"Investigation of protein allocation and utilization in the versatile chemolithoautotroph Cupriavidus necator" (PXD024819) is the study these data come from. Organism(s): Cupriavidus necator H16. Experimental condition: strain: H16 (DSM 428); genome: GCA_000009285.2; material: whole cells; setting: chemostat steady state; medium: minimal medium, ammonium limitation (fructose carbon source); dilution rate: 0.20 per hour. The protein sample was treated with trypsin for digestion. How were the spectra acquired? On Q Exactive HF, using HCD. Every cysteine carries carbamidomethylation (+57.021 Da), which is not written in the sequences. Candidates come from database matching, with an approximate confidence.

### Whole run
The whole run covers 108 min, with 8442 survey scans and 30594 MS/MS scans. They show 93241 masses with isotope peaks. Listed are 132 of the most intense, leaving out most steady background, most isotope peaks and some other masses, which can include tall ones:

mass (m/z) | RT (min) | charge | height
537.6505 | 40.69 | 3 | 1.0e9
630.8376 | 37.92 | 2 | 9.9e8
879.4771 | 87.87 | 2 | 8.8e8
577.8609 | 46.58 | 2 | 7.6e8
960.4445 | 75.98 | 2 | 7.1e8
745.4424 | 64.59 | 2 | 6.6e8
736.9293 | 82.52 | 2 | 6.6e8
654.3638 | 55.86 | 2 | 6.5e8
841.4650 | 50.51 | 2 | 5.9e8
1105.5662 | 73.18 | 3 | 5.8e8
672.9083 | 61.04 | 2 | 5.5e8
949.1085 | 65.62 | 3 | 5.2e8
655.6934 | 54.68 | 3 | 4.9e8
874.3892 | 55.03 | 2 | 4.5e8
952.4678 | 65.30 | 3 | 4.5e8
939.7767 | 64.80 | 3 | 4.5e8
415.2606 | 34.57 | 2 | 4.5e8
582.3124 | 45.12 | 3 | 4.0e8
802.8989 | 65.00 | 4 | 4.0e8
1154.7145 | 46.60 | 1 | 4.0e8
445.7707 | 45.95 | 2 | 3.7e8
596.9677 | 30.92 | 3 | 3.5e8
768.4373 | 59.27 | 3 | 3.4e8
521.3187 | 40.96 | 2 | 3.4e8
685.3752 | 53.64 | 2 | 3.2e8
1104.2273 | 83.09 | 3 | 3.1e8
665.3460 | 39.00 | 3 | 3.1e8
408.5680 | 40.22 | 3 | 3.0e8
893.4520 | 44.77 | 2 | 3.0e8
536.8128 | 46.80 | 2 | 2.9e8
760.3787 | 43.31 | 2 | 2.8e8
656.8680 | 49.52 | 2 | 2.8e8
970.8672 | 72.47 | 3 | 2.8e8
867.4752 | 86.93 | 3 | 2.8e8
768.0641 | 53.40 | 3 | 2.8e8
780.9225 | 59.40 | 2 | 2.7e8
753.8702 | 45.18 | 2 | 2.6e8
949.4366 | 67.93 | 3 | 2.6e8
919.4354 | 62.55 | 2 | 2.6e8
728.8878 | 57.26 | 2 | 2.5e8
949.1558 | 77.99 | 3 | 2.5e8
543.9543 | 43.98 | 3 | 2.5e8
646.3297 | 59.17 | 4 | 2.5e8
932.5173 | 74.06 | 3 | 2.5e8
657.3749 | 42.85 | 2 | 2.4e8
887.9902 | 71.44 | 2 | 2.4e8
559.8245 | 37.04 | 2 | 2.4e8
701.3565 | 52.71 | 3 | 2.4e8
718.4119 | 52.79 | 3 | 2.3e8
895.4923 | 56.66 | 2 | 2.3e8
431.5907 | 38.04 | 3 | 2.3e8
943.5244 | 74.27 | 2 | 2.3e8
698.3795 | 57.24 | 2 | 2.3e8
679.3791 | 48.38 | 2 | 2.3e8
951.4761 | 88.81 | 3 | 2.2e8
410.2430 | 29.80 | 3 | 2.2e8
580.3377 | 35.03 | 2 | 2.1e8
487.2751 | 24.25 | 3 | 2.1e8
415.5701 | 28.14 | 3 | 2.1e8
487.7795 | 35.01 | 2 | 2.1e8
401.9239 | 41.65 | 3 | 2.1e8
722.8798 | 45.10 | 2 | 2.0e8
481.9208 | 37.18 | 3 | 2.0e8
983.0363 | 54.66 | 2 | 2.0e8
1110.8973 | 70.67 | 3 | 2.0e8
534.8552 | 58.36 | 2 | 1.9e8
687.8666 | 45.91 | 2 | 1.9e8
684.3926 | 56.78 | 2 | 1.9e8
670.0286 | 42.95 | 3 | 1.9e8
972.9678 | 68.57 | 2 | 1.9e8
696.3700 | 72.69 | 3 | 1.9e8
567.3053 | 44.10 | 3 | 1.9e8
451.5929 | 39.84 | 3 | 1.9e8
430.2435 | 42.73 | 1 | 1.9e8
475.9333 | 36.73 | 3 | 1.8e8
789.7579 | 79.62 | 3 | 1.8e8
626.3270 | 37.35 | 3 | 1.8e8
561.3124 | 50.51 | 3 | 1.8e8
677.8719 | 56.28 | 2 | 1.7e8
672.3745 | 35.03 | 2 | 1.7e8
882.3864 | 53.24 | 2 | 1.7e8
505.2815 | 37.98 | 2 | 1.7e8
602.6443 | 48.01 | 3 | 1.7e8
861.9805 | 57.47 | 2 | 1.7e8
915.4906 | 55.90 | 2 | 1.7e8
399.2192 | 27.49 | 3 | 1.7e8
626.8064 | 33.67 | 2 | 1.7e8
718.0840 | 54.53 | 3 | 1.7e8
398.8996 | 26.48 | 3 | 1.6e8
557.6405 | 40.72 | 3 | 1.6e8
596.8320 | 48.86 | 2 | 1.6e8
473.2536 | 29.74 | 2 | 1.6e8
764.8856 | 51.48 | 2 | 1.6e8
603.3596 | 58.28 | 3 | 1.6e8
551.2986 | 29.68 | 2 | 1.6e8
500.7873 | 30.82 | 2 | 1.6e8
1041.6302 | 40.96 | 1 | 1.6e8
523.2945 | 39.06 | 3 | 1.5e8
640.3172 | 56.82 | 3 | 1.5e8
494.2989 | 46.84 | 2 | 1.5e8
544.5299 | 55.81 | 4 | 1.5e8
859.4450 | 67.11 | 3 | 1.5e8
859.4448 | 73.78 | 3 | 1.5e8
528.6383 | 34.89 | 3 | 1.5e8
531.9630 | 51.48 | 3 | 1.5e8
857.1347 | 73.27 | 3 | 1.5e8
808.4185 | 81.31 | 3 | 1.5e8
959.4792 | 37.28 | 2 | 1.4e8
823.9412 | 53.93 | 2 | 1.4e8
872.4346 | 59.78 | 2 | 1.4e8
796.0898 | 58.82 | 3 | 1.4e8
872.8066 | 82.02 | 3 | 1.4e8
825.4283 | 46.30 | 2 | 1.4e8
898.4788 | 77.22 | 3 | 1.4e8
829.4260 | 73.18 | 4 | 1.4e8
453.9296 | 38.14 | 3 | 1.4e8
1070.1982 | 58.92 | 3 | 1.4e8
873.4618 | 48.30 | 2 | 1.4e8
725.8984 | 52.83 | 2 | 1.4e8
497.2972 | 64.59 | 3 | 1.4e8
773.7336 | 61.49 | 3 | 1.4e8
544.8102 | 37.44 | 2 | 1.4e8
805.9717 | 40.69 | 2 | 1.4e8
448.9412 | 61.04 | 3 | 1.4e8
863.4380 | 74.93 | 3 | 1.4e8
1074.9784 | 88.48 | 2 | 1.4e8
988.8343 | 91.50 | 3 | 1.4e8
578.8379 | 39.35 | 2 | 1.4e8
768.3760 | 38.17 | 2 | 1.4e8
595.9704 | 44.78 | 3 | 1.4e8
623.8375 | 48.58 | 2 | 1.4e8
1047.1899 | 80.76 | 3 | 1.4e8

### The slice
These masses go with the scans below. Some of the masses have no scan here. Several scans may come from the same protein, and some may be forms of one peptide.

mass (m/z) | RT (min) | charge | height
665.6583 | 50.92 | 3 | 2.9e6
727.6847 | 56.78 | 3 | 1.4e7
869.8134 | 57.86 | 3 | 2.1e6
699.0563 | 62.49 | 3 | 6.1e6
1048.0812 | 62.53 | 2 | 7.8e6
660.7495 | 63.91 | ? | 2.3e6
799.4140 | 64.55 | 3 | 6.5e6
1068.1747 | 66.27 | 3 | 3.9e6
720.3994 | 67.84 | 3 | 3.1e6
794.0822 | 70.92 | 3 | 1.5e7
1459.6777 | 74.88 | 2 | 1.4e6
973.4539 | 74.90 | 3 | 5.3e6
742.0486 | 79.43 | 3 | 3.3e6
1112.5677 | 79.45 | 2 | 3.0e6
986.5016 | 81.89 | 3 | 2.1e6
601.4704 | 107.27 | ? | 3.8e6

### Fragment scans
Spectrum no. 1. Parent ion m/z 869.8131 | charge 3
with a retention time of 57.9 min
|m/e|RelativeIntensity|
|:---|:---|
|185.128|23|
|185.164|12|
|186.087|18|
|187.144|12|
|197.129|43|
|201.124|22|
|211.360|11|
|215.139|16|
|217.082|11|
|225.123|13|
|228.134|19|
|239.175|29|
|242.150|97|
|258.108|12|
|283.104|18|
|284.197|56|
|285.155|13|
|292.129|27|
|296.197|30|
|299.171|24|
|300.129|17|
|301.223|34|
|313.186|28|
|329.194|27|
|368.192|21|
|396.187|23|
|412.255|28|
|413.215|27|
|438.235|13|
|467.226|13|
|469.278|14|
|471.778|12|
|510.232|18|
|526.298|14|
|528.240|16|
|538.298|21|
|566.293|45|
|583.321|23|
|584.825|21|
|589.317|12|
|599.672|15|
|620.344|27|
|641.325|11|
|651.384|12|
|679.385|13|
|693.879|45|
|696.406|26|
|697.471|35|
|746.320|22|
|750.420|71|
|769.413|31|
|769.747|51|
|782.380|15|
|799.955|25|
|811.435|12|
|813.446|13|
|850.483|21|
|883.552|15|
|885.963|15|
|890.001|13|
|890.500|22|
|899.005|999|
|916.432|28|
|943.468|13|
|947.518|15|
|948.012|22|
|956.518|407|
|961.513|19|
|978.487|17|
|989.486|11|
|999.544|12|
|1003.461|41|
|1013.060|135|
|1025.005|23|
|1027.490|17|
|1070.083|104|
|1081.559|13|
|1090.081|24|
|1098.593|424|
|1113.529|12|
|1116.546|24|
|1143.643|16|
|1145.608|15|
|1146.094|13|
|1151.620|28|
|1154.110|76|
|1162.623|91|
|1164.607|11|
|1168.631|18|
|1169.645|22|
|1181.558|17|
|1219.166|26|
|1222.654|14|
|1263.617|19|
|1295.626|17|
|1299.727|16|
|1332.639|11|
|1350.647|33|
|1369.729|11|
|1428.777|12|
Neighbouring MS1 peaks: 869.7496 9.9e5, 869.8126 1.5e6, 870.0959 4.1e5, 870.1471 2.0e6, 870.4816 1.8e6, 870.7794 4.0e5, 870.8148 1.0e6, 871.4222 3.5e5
Possible identities:
1. VALQGNIDPTVLFAPEAAIREQVR 99%
Assigned peaks: 471.778 is y8 2+ | 584.825 is y10 2+ | 620.344 is y11 2+ | 693.879 is y12 2+ | 750.420 is y13 2+ | 799.955 is y14 2+ | 850.483 is y15 2+ | 899.005 is y16 2+ | 956.518 is y17 2+ | 1013.060 is y18 2+ | 1070.083 is y19 2+ | 1098.593 is y20 2+ | 1162.623 is y21 2+ | 1219.166 is y22 2+ | 284.197 is b3 | 412.255 is b4 | 469.278 is b5 | 583.321 is b6 | 696.406 is b7 | 811.435 is b8 | 1151.620 is y10-NH3 | 1222.654 is y11-NH3 | 1369.729 is y12-NH3 | 890.001 is y16-H2O 2+ | 890.500 is y16-NH3 2+ | 947.518 is y17-H2O 2+ | 948.012 is y17-NH3 2+ | 1090.081 is y20-NH3 2+ | 1154.110 is y21-NH3 2+ | 566.293 is b6-NH3 | 679.385 is b7-NH3 | 185.128 is AL internal | 186.087 is QG internal | 201.124 is TV internal | 228.134 is NI internal | 242.150 is LQ internal | 258.108 is EQ internal | 285.155 is GNI internal | 299.171 is LQG internal | 300.129 is QGN internal | 313.186 is ALQ internal | 413.215 is LQGN internal

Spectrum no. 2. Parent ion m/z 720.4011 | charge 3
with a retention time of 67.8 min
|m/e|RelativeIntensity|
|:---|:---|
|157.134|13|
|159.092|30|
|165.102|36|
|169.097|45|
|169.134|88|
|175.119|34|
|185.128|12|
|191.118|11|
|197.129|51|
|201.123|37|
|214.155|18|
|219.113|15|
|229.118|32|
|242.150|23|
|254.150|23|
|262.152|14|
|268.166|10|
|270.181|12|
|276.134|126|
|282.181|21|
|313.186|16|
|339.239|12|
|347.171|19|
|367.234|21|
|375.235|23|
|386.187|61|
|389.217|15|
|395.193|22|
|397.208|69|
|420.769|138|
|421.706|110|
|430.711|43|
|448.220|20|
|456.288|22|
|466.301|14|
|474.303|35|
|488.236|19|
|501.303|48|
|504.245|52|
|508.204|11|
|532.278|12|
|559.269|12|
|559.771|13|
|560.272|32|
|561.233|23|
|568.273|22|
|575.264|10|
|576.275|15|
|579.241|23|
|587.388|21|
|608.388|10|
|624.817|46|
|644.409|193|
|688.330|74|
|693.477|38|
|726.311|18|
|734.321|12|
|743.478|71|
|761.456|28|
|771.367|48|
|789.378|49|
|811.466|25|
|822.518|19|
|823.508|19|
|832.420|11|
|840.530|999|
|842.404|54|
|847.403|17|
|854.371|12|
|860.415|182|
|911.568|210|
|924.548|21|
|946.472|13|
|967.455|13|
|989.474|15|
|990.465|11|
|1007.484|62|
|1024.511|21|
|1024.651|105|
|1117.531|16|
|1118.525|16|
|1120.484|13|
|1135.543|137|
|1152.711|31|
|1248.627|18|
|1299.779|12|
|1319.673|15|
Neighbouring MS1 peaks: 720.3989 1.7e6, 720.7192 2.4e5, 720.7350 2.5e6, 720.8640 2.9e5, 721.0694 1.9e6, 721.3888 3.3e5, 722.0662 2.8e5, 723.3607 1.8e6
Possible identities:
1. PAIDYQTAFQLAPVGLVLSR 99%
Assigned peaks: 175.119 is y1 | 262.152 is y2 | 375.235 is y3 | 474.303 is y4 | 587.388 is y5 | 644.409 is y6 | 743.478 is y7 | 840.530 is y8 | 420.769 is y8 2+ | 911.568 is y9 | 456.288 is y9 2+ | 1024.651 is y10 | 1152.711 is y11 | 1299.779 is y12 | 169.097 is b2 | 282.181 is b3 | 397.208 is b4 | 560.272 is b5 | 688.330 is b6 | 789.378 is b7 | 860.415 is b8 | 1007.484 is b9 | 1135.543 is b10 | 1248.627 is b11 | 1319.673 is b12 | 822.518 is y8-H2O | 823.508 is y8-NH3 | 771.367 is b7-H2O | 842.404 is b8-H2O | 989.474 is b9-H2O | 990.465 is b9-NH3 | 1117.531 is b10-H2O | 1118.525 is b10-NH3 | 532.278 is a5 | 832.420 is a8 | 157.134 is AI-CO internal | 169.134 is PV-CO internal | 185.128 is AI internal | 191.118 is AF-CO internal | 197.129 is PV internal | 201.123 is LS internal | 214.155 is QL-CO internal | 219.113 is AF internal | 229.118 is ID internal | 242.150 is QL internal | 254.150 is PVG internal | 268.166 is APV internal | 270.181 is VGL internal | 276.134 is FQ internal | 313.186 is QLA internal | 347.171 is AFQ internal | 367.234 is PVGL internal | 389.217 is FQL internal | 448.220 is QTAF internal | 466.301 is PVGLV internal | 508.204 is DYQT internal

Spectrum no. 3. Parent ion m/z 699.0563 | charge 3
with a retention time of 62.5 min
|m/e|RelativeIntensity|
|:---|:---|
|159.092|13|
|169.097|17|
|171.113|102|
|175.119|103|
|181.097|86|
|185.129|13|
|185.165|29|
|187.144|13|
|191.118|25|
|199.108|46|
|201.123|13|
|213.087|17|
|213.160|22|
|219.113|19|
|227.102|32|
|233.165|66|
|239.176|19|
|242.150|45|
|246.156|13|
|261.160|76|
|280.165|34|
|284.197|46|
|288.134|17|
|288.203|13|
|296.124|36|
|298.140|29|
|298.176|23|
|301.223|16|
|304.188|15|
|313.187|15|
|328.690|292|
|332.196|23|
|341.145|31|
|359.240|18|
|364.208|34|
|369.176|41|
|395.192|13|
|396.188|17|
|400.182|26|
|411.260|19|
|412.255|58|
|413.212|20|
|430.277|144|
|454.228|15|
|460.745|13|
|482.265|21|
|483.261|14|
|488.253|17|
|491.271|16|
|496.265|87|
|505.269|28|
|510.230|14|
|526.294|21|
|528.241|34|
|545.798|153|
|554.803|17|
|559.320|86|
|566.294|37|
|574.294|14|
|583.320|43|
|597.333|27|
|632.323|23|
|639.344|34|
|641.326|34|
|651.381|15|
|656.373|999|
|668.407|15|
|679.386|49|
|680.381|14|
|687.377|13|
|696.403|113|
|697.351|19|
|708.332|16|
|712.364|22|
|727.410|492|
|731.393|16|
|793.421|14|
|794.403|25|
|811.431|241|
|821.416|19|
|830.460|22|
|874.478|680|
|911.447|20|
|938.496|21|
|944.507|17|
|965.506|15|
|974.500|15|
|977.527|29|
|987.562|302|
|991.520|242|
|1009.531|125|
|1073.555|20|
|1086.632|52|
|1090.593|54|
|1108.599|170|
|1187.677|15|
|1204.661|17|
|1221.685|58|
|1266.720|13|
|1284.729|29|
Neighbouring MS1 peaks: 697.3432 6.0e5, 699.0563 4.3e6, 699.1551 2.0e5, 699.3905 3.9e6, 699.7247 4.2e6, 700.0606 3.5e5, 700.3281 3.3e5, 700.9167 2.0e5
Against scan 1, the neutral mass is about 512.27 Da lighter. The peaks in common include that scan's b3, b4, b6, b7 and b8. Moved by the same mass, divided by the ion's charge: scan 1's y10 2+ to 328.690 (y6 2+ here), y11 2+ to 364.208 (y7 2+ here).
Possible identities:
1. VALQGNIDPTVLFAPEAAIR 99%
Assigned peaks: 175.119 is y1 | 288.203 is y2 | 359.240 is y3 | 430.277 is y4 | 559.320 is y5 | 280.165 is y5 2+ | 656.373 is y6 | 328.690 is y6 2+ | 727.410 is y7 | 364.208 is y7 2+ | 874.478 is y8 | 987.562 is y9 | 1086.632 is y10 | 1187.677 is y11 | 1284.729 is y12 | 171.113 is b2 | 284.197 is b3 | 412.255 is b4 | 583.320 is b6 | 696.403 is b7 | 811.431 is b8 | 1009.531 is b10 | 1108.599 is b11 | 1221.685 is b12 | 639.344 is y6-NH3 | 1266.720 is y12-H2O | 566.294 is b6-NH3 | 793.421 is b8-H2O | 794.403 is b8-NH3 | 991.520 is b10-H2O | 1090.593 is b11-H2O | 1204.661 is b12-NH3 | 668.407 is a7 | 169.097 is AP internal | 181.097 is PT-H2O internal | 185.129 is AL internal | 185.165 is VL-CO internal | 191.118 is FA-CO internal | 199.108 is PT internal | 201.123 is TV internal | 213.087 is DP internal | 213.160 is VL internal | 219.113 is FA internal | 227.102 is PE internal | 233.165 is LF-CO internal | 242.150 is LQ internal | 261.160 is LF internal | 298.140 is APE internal | 298.176 is PTV internal | 313.187 is ALQ internal | 332.196 is LFA internal | 369.176 is APEA internal | 400.182 is GNID internal | 411.260 is PTVL internal | 413.212 is LQGN internal

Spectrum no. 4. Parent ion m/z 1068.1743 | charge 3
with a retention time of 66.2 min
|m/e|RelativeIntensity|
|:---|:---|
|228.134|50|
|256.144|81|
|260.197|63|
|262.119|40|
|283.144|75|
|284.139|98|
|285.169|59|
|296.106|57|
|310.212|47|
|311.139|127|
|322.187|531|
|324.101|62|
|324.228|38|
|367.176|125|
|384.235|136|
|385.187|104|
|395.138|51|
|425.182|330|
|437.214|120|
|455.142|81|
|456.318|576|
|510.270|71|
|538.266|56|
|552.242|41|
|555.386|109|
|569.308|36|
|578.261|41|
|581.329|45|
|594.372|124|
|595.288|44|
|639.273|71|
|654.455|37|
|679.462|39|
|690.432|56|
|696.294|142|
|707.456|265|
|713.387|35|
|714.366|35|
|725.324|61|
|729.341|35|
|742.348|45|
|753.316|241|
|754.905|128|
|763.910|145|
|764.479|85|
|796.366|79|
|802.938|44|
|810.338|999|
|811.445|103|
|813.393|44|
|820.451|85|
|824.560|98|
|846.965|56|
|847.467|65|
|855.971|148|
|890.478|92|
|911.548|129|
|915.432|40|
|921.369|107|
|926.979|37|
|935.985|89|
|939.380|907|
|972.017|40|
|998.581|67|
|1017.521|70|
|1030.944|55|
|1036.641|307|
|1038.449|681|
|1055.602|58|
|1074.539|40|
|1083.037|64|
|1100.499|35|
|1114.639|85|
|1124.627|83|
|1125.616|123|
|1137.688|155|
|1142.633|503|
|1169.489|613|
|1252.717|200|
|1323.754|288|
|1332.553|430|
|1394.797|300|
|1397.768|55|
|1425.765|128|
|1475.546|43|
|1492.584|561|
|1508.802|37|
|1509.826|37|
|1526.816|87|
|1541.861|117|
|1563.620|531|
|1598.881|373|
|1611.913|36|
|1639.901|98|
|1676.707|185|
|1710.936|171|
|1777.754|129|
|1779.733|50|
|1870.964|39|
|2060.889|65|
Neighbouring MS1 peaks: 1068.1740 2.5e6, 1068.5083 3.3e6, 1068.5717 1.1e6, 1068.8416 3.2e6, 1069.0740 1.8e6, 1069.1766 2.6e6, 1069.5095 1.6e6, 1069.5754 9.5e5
Possible identities:
1. QRVPLIGFSGSPWTLACYMVEGGGSDDFR 99%
Assigned peaks: 322.187 is y2 | 437.214 is y3 | 552.242 is y4 | 639.273 is y5 | 696.294 is y6 | 753.316 is y7 | 810.338 is y8 | 939.380 is y9 | 1038.449 is y10 | 1169.489 is y11 | 1332.553 is y12 | 1492.584 is y13 | 1563.620 is y14 | 1676.707 is y15 | 1777.754 is y16 | 2060.889 is y18 | 1030.944 is y18 2+ | 285.169 is b2 | 384.235 is b3 | 594.372 is b5 | 707.456 is b6 | 764.479 is b7 | 911.548 is b8 | 998.581 is b9 | 1055.602 is b10 | 1142.633 is b11 | 1425.765 is b13 | 713.387 is b13 2+ | 1526.816 is b14 | 763.910 is b14 2+ | 1639.901 is b15 | 820.451 is b15 2+ | 1710.936 is b16 | 855.971 is b16 2+ | 1870.964 is b17 | 935.985 is b17 2+ | 1017.521 is b18 2+ | 1083.037 is b19 2+ | 311.139 is y5-H2O 2+ | 921.369 is y9-H2O | 1475.546 is y13-NH3 | 690.432 is b6-NH3 | 1124.627 is b11-H2O | 1508.802 is b14-H2O | 754.905 is b14-H2O 2+ | 811.445 is b15-H2O 2+ | 846.965 is b16-H2O 2+ | 926.979 is b17-H2O 2+ | 679.462 is a6 | 1114.639 is a11 | 1397.768 is a13 | 256.144 is PW-CO internal | 284.139 is PW internal | 296.106 is CY-CO internal | 310.212 is VPL internal | 324.101 is CY internal | 324.228 is PLI internal | 367.176 is PWT-H2O internal | 385.187 is PWT internal | 395.138 is ACY internal | 455.142 is CYM internal | 569.308 is PWTLA internal | 729.341 is PWTLAC internal | 847.467 is b16-H2O 2+ 13C

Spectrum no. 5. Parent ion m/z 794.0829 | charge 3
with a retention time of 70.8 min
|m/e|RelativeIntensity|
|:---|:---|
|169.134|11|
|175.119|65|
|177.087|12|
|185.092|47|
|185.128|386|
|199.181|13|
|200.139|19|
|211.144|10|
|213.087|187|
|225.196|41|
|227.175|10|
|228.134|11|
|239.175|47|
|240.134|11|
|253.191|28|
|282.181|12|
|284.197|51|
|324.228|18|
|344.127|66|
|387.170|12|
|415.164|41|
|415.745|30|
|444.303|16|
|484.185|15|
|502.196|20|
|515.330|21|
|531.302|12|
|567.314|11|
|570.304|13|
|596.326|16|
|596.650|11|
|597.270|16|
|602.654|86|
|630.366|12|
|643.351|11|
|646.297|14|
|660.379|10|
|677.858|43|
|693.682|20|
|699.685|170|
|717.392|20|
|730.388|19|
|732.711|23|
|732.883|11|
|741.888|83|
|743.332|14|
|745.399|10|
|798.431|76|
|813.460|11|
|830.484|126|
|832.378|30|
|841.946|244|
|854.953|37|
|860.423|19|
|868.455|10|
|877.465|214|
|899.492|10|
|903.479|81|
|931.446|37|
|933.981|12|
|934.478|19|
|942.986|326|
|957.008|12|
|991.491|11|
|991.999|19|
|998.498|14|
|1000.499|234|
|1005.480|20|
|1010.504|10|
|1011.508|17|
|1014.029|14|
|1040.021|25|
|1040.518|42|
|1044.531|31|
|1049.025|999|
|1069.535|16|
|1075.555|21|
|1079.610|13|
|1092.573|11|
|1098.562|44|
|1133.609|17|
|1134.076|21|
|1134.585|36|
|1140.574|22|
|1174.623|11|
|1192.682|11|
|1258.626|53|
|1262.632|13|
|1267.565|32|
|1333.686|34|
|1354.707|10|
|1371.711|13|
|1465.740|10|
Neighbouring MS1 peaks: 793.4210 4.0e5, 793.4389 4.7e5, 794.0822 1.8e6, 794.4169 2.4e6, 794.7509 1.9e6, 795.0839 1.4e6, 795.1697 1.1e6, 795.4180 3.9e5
Possible identities:
1. LAVPDMASLQYVFDAVSEIRR 99%
Assigned peaks: 175.119 is y1 | 444.303 is y3 | 660.379 is y5 | 830.484 is y7 | 415.745 is y7 2+ | 1092.573 is y9 | 596.326 is y10 2+ | 1354.707 is y11 | 677.858 is y11 2+ | 741.888 is y12 2+ | 798.431 is y13 2+ | 841.946 is y14 2+ | 877.465 is y15 2+ | 942.986 is y16 2+ | 1000.499 is y17 2+ | 1049.025 is y18 2+ | 699.685 is y18 3+ | 1098.562 is y19 2+ | 732.711 is y19 3+ | 1134.076 is y20 2+ | 185.128 is b2 | 284.197 is b3 | 643.351 is y5-NH3 | 813.460 is y7-NH3 | 1075.555 is y9-NH3 | 1174.623 is y10-NH3 | 1465.740 is y12-NH3 | 732.883 is y12-H2O 2+ | 868.455 is y15-H2O 2+ | 933.981 is y16-H2O 2+ | 934.478 is y16-NH3 2+ | 991.491 is y17-H2O 2+ | 1040.021 is y18-H2O 2+ | 1040.518 is y18-NH3 2+ | 185.092 is PD-CO internal | 213.087 is PD internal | 344.127 is PDM internal | 415.164 is PDMA internal | 502.196 is PDMAS internal | 991.999 is y17-H2O 2+ 13C | 1134.585 is y20 2+ 13C

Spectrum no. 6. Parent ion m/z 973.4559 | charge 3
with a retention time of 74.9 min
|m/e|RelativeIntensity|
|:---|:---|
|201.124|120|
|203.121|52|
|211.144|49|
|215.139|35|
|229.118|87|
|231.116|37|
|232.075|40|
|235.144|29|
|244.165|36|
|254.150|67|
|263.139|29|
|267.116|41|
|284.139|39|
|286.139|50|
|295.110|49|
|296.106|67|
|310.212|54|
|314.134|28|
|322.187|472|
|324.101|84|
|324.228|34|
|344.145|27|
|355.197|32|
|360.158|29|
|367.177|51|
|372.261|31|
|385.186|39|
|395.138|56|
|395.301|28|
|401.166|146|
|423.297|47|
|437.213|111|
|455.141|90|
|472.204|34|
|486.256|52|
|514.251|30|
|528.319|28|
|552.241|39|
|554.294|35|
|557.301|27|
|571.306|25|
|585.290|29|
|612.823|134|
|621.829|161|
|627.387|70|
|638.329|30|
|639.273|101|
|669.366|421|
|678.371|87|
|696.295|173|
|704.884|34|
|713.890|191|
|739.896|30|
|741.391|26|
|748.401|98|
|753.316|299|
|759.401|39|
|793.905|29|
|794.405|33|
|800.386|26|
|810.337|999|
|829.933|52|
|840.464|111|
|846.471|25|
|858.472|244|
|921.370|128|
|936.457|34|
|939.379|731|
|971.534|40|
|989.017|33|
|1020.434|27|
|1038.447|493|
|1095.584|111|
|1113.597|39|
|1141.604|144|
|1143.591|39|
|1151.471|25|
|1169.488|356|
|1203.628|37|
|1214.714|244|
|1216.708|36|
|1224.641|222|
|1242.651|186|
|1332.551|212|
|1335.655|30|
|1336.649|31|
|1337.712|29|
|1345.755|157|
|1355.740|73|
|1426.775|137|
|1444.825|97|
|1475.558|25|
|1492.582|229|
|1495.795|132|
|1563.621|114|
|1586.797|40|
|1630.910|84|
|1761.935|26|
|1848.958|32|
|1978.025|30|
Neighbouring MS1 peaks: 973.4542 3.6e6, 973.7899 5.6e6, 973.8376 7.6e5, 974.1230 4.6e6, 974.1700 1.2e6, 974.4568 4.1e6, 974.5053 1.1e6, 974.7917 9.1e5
Relative to scan 4, the neutral mass is about 284.16 Da lighter. The peaks in common include scan 4's y7, y8, y9, y10, y11, y12, y13 and y14. Shifted by that mass: scan 4's b5 to 310.212 (b3 here), b6 to 423.297 (b4 here), b8 to 627.387 (b6 here), b11 to 858.472 (b9 here), b13 to 1141.604 (b11 here).
Possible identities:
1. VPLIGFSGSPWTLACYMVEGGGSDDFR 98%
Assigned peaks: 322.187 is y2 | 437.213 is y3 | 552.241 is y4 | 639.273 is y5 | 696.295 is y6 | 753.316 is y7 | 810.337 is y8 | 939.379 is y9 | 1038.447 is y10 | 1169.488 is y11 | 1332.551 is y12 | 1492.582 is y13 | 1563.621 is y14 | 310.212 is b3 | 423.297 is b4 | 627.387 is b6 | 858.472 is b9 | 1141.604 is b11 | 1242.651 is b12 | 1355.740 is b13 | 1426.775 is b14 | 1586.797 is b15 | 921.370 is y9-H2O | 1020.434 is y10-H2O | 1151.471 is y11-H2O | 1475.558 is y13-NH3 | 840.464 is b9-H2O | 1224.641 is b12-H2O | 395.301 is a4 | 201.124 is VE-CO internal | 203.121 is MV-CO internal | 211.144 is PL internal | 215.139 is TL internal | 229.118 is VE internal | 231.116 is MV internal | 232.075 is AC internal | 267.116 is YM-CO internal | 284.139 is PW internal | 286.139 is VEG internal | 295.110 is YM internal | 296.106 is CY-CO internal | 324.101 is CY internal | 324.228 is PLI internal | 360.158 is MVE internal | 367.177 is PWT-H2O internal | 385.186 is PWT internal | 395.138 is ACY internal | 455.141 is CYM internal | 528.319 is PLIGF internal

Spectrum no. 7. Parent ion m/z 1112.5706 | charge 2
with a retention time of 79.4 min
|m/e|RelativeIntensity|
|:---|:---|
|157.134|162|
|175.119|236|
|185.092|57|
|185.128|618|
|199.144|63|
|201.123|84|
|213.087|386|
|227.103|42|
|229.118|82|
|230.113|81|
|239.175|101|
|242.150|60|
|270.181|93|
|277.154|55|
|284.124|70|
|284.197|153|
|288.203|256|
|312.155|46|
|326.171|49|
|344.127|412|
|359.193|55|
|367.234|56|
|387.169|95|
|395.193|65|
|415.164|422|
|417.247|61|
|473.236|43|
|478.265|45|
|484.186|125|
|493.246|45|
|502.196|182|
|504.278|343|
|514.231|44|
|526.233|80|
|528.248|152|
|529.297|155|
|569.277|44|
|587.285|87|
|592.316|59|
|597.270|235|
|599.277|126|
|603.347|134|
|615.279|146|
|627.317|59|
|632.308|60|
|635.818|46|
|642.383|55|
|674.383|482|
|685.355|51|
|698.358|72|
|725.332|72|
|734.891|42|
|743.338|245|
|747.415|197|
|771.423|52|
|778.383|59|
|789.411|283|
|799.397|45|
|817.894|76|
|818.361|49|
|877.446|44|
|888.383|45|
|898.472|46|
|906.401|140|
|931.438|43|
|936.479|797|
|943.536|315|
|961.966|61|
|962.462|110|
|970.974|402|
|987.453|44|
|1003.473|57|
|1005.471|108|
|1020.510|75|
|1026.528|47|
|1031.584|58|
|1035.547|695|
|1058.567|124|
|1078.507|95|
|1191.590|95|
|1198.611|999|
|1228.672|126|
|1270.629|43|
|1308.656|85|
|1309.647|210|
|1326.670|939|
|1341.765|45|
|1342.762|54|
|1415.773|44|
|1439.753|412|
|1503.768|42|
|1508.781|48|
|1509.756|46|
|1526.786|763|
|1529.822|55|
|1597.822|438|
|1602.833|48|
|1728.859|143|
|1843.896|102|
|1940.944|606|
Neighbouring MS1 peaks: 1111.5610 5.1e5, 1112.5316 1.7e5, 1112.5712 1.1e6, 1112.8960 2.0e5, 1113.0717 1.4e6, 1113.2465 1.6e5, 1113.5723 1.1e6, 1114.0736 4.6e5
Against scan 5, the neutral mass is about 156.10 Da lighter. The peaks in common include scan 5's b2, b3 and y1. Moved by the same mass: that scan's y3 to 288.203 (y2 here), y5 to 504.278 (y4 here), y7 to 674.383 (y6 here), y9 to 936.479 (y8 here), y11 to 1198.611 (y10 here).
Possible identities:
1. LAVPDMASLQYVFDAVSEIR 99%
Assigned peaks: 175.119 is y1 | 288.203 is y2 | 417.247 is y3 | 504.278 is y4 | 603.347 is y5 | 674.383 is y6 | 789.411 is y7 | 936.479 is y8 | 1035.547 is y9 | 1198.611 is y10 | 1326.670 is y11 | 1439.753 is y12 | 1526.786 is y13 | 1597.822 is y14 | 1728.859 is y15 | 1843.896 is y16 | 1940.944 is y17 | 970.974 is y17 2+ | 1020.510 is y18 2+ | 185.128 is b2 | 284.197 is b3 | 627.317 is b6 | 698.358 is b7 | 898.472 is b9 | 1026.528 is b10 | 1308.656 is y11-H2O | 1309.647 is y11-NH3 | 1508.781 is y13-H2O | 1509.756 is y13-NH3 | 961.966 is y17-H2O 2+ | 962.462 is y17-NH3 2+ | 478.265 is b5-H2O | 157.134 is a2 | 185.092 is PD-CO internal | 201.123 is SL internal | 213.087 is PD internal | 242.150 is LQ internal | 312.155 is VPD internal | 344.127 is PDM internal | 415.164 is PDMA internal | 502.196 is PDMAS internal | 615.279 is PDMASL internal

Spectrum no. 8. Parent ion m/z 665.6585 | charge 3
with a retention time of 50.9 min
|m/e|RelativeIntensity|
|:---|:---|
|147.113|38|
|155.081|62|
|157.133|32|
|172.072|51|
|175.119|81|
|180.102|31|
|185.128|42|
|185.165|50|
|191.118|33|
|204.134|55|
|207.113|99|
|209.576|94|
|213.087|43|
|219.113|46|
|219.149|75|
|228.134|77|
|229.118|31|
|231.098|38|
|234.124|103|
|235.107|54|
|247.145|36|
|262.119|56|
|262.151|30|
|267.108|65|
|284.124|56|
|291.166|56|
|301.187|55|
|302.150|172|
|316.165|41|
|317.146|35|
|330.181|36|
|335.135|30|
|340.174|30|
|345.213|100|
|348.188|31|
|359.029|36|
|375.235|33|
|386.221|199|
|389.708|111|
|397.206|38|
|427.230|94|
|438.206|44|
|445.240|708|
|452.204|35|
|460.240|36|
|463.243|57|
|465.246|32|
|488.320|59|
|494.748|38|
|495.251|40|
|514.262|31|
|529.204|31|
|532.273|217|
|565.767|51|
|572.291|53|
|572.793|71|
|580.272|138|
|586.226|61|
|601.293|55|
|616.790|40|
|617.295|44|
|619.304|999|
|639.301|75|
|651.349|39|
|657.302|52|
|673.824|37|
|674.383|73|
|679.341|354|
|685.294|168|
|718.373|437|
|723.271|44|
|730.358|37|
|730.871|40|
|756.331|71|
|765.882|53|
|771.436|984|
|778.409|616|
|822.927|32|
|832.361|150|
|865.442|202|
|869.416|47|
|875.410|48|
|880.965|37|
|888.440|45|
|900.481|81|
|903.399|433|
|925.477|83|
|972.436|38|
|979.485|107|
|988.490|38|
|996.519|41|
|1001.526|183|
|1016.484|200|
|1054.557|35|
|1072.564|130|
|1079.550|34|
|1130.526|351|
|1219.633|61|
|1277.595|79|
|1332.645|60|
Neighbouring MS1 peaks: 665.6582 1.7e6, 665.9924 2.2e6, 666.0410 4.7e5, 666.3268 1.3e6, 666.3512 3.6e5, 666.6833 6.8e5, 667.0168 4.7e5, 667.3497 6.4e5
Possible identities:
1. FDEHGVFALNFVSSPGSGK 99%
Assigned peaks: 147.113 is y1 | 204.134 is y2 | 291.166 is y3 | 348.188 is y4 | 445.240 is y5 | 532.273 is y6 | 619.304 is y7 | 718.373 is y8 | 865.442 is y9 | 979.485 is y10 | 529.204 is b4 | 586.226 is b5 | 685.294 is b6 | 832.361 is b7 | 903.399 is b8 | 452.204 is b8 2+ | 1016.484 is b9 | 1130.526 is b10 | 565.767 is b10 2+ | 1277.595 is b11 | 639.301 is b11 2+ | 330.181 is y4-H2O | 427.230 is y5-H2O | 514.262 is y6-H2O | 601.293 is y7-H2O | 235.107 is a2 | 657.302 is a6 | 875.410 is a8 | 988.490 is a9 | 155.081 is PG internal | 157.133 is AL-CO internal | 185.128 is AL internal | 191.118 is FA-CO internal | 219.113 is FA internal | 219.149 is VF-CO internal | 228.134 is LN internal | 234.124 is NF-CO internal | 247.145 is VF internal | 262.119 is NF internal | 267.108 is EH internal

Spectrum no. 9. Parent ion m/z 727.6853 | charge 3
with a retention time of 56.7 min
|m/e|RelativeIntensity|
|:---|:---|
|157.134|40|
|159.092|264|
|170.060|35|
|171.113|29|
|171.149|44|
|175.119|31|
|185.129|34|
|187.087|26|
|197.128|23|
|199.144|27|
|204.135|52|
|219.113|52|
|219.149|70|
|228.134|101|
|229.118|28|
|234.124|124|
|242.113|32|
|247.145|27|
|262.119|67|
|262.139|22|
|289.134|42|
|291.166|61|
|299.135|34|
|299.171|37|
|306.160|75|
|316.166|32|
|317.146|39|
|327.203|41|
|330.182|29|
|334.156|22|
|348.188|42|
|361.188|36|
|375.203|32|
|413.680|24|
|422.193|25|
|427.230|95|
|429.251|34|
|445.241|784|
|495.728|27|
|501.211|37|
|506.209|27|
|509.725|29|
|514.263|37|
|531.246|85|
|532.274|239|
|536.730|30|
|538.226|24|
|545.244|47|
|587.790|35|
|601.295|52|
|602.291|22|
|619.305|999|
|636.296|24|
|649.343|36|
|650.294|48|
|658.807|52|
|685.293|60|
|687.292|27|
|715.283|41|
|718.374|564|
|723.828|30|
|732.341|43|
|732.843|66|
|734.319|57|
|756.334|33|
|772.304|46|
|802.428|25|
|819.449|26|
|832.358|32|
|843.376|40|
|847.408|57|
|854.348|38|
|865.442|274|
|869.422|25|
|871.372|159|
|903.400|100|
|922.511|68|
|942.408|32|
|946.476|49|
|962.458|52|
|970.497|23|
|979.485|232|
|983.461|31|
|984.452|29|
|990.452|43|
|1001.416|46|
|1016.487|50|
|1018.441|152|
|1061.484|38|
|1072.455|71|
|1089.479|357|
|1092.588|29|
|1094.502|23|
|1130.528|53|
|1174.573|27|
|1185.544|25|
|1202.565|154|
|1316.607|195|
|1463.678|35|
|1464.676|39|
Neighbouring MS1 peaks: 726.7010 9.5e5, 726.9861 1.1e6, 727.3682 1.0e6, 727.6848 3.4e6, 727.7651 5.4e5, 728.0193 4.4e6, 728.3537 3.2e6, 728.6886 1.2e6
Relative to scan 8, this peptide measures about 186.08 Da heavier. The peaks in common include scan 8's y3, y4, y5, y6, y7, y8, y9 and y10. Moved by the same mass: scan 8's b4 to 715.283 (b5 here), b5 to 772.304 (b6 here), b6 to 871.372 (b7 here), b7 to 1018.441 (b8 here), b8 to 1089.479 (b9 here).
Possible identities:
1. WFDEHGVFALNFVSSPGSGK 99%
Assigned peaks: 204.135 is y2 | 291.166 is y3 | 348.188 is y4 | 445.241 is y5 | 532.274 is y6 | 619.305 is y7 | 718.374 is y8 | 865.442 is y9 | 979.485 is y10 | 334.156 is b2 | 715.283 is b5 | 772.304 is b6 | 871.372 is b7 | 1018.441 is b8 | 509.725 is b8 2+ | 1089.479 is b9 | 545.244 is b9 2+ | 1202.565 is b10 | 1316.607 is b11 | 658.807 is b11 2+ | 1463.678 is b12 | 732.341 is b12 2+ | 427.230 is y5-H2O | 514.263 is y6-H2O | 601.295 is y7-H2O | 962.458 is y10-NH3 | 650.294 is b11-NH3 2+ | 723.828 is b12-NH3 2+ | 306.160 is a2 | 687.292 is a5 | 843.376 is a7 | 990.452 is a8 | 1061.484 is a9 | 1174.573 is a10 | 157.134 is AL-CO internal | 185.129 is AL internal | 219.113 is FA internal | 219.149 is VF-CO internal | 228.134 is LN internal | 234.124 is NF-CO internal | 242.113 is SPG internal | 247.145 is VF internal | 262.119 is NF internal | 299.135 is PGSG internal | 299.171 is ALN internal | 361.188 is NFV internal | 375.203 is LNF internal | 159.092 is imm W | 732.843 is b12 2+ 13C | 1464.676 is b12 13C

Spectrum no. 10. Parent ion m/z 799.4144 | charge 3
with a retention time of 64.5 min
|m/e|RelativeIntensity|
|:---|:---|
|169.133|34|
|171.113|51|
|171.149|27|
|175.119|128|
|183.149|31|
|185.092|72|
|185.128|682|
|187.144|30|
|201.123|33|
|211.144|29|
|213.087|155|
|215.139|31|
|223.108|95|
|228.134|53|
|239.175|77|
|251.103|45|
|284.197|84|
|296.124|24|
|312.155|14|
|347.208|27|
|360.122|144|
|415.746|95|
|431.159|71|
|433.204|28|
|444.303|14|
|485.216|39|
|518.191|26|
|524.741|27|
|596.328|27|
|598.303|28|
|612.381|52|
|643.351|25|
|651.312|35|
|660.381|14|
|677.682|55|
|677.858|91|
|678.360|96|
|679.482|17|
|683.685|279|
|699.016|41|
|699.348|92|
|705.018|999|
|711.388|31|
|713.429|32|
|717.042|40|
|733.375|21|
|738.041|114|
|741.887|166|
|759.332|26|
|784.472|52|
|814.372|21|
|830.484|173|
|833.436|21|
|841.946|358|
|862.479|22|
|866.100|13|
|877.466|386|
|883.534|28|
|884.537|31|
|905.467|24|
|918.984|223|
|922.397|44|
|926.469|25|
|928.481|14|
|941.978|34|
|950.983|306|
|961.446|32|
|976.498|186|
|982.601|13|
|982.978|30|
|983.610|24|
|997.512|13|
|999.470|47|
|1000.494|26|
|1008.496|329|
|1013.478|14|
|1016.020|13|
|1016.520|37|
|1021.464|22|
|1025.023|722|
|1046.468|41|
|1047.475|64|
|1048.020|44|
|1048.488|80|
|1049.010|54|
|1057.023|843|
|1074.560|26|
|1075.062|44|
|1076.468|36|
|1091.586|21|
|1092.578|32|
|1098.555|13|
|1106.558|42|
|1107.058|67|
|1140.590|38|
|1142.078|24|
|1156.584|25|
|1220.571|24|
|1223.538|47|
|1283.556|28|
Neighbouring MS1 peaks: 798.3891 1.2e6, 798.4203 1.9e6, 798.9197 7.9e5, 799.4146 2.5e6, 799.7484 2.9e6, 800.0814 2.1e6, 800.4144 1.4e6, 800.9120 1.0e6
Relative to scan 5, this peptide measures about 15.99 Da heavier. Recurring here: scan 5's y7, y7 2+, y9, y10 2+, y11 2+, y12 2+, y14 2+ and y15 2+. Moved by the same mass, divided by the ion's charge: that scan's y16 2+ to 950.983, y17 2+ to 1008.496, y18 2+ to 1057.023, y18 3+ to 705.018, y19 2+ to 1106.558.
Possible identities:
1. LAVPDM(ox)ASLQYVFDAVSEIRR 99%
Assigned peaks: 175.119 is y1 | 444.303 is y3 | 660.381 is y5 | 830.484 is y7 | 415.746 is y7 2+ | 1092.578 is y9 | 596.328 is y10 2+ | 677.858 is y11 2+ | 741.887 is y12 2+ | 841.946 is y14 2+ | 877.466 is y15 2+ | 950.983 is y16 2+ | 1008.496 is y17 2+ | 1057.023 is y18 2+ | 705.018 is y18 3+ | 1106.558 is y19 2+ | 738.041 is y19 3+ | 1142.078 is y20 2+ | 185.128 is b2 | 284.197 is b3 | 643.351 is y5-NH3 | 928.481 is y8-NH3 | 1074.560 is y9-H2O | 733.375 is y12-NH3 2+ | 833.436 is y14-NH3 2+ | 918.984 is y16-CH4SO 2+ | 941.978 is y16-H2O 2+ | 976.498 is y17-CH4SO 2+ | 1025.023 is y18-CH4SO 2+ | 1048.020 is y18-H2O 2+ | 171.113 is AV internal | 185.092 is PD-CO internal | 201.123 is SL internal | 213.087 is PD internal | 312.155 is VPD internal | 360.122 is PDM(ox) internal | 431.159 is PDM(ox)A internal | 518.191 is PDM(ox)AS internal | 678.360 is y11 2+ 13C | 1107.058 is y19 2+ 13C

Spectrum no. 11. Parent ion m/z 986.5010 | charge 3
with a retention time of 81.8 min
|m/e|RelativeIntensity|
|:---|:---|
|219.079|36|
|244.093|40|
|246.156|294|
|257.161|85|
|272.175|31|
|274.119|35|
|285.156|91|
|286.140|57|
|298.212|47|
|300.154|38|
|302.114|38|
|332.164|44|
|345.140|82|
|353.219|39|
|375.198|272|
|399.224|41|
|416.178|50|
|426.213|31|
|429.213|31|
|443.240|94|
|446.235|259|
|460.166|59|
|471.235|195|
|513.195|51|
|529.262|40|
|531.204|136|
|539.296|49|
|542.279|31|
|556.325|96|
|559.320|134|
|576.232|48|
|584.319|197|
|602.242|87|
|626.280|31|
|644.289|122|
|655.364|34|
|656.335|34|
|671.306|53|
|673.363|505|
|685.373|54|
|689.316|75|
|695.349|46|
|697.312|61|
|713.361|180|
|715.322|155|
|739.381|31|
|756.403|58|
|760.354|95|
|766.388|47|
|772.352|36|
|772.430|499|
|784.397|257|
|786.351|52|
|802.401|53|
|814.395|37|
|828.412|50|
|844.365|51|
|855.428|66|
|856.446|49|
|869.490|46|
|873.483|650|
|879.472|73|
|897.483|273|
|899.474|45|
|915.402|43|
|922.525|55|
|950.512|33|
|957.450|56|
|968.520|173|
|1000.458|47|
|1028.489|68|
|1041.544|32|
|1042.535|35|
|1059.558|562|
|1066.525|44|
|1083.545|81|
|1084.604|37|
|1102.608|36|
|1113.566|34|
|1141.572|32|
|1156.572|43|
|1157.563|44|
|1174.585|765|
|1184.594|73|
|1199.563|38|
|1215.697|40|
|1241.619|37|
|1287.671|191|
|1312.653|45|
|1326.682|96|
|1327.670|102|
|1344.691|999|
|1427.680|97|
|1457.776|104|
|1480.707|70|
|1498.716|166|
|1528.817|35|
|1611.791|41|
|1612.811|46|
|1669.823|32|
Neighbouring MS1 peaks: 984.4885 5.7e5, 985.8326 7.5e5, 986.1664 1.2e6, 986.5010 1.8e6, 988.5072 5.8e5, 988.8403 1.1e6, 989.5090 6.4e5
Possible identities:
1. GGGLWLEALADTGADAIGLDWTVNLAEAR as its M+2 isotope 99%
Assigned peaks: 246.156 is y2 | 375.198 is y3 | 446.235 is y4 | 559.320 is y5 | 673.363 is y6 | 772.430 is y7 | 873.483 is y8 | 1059.558 is y9 | 1174.585 is y10 | 1287.671 is y11 | 1344.691 is y12 | 1457.776 is y13 | 1528.817 is y14 | 285.156 is b4 | 471.235 is b5 | 584.319 is b6 | 713.361 is b7 | 784.397 is b8 | 897.483 is b9 | 968.520 is b10 | 1083.545 is b11 | 1184.594 is b12 | 1241.619 is b13 | 1312.653 is b14 | 1427.680 is b15 | 1498.716 is b16 | 1611.791 is b17 | 429.213 is y4-NH3 | 656.335 is y6-NH3 | 856.446 is y8-NH3 | 1041.544 is y9-H2O | 1042.535 is y9-NH3 | 1156.572 is y10-H2O | 1157.563 is y10-NH3 | 1326.682 is y12-H2O | 1327.670 is y12-NH3 | 756.403 is y14-NH3 2+ | 695.349 is b7-H2O | 766.388 is b8-H2O | 879.472 is b9-H2O | 950.512 is b10-H2O | 1480.707 is b16-H2O | 257.161 is a4 | 443.240 is a5 | 556.325 is a6 | 869.490 is a9 | 244.093 is GAD internal | 274.119 is DW-CO internal | 286.140 is GLD internal | 300.154 is LAD internal | 302.114 is DW internal | 345.140 is ADTG internal | 399.224 is IGLD internal

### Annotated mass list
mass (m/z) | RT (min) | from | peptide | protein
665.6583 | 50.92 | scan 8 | FDEHGVFALNFVSSPGSGK | hypB2
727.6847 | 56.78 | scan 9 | WFDEHGVFALNFVSSPGSGK | hypB2
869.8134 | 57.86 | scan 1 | VALQGNIDPTVLFAPEAAIREQVR | hemE
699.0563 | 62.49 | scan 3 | VALQGNIDPTVLFAPEAAIR | hemE
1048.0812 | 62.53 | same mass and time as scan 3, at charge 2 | VALQGNIDPTVLFAPEAAIR | hemE
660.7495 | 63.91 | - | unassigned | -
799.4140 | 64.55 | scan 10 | LAVPDM(ox)ASLQYVFDAVSEIRR | hemE
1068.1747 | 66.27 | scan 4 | QRVPLIGFSGSPWTLACYMVEGGGSDDFR | hemE
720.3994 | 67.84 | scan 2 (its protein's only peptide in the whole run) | PAIDYQTAFQLAPVGLVLSR | PAS and helix-turn-helix domain-containing protein (Q0KC01) (rests on one peptide)
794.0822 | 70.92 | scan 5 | LAVPDMASLQYVFDAVSEIRR | hemE
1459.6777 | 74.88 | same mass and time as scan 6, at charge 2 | VPLIGFSGSPWTLACYMVEGGGSDDFR | hemE
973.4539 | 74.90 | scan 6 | VPLIGFSGSPWTLACYMVEGGGSDDFR | hemE
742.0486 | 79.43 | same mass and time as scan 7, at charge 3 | LAVPDMASLQYVFDAVSEIR | hemE
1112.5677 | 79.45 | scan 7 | LAVPDMASLQYVFDAVSEIR | hemE
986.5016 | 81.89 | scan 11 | GGGLWLEALADTGADAIGLDWTVNLAEAR as its M+2 isotope | hemE
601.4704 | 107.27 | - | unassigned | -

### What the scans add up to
- Scans 1, 3, 4, 5, 6, 7, 10 and 11: 7 peptides of Uroporphyrinogen decarboxylase (hemE, Q0K5N1). These scans cover residues 112-132, 140-168, 254-282 and 289-312 of its 363 residues.
- Scans 8 and 9: 2 peptides of Hydrogenase maturation factor HypB (hypB2, Q7WXM8). These scans cover residues 100-119 of its 320 residues.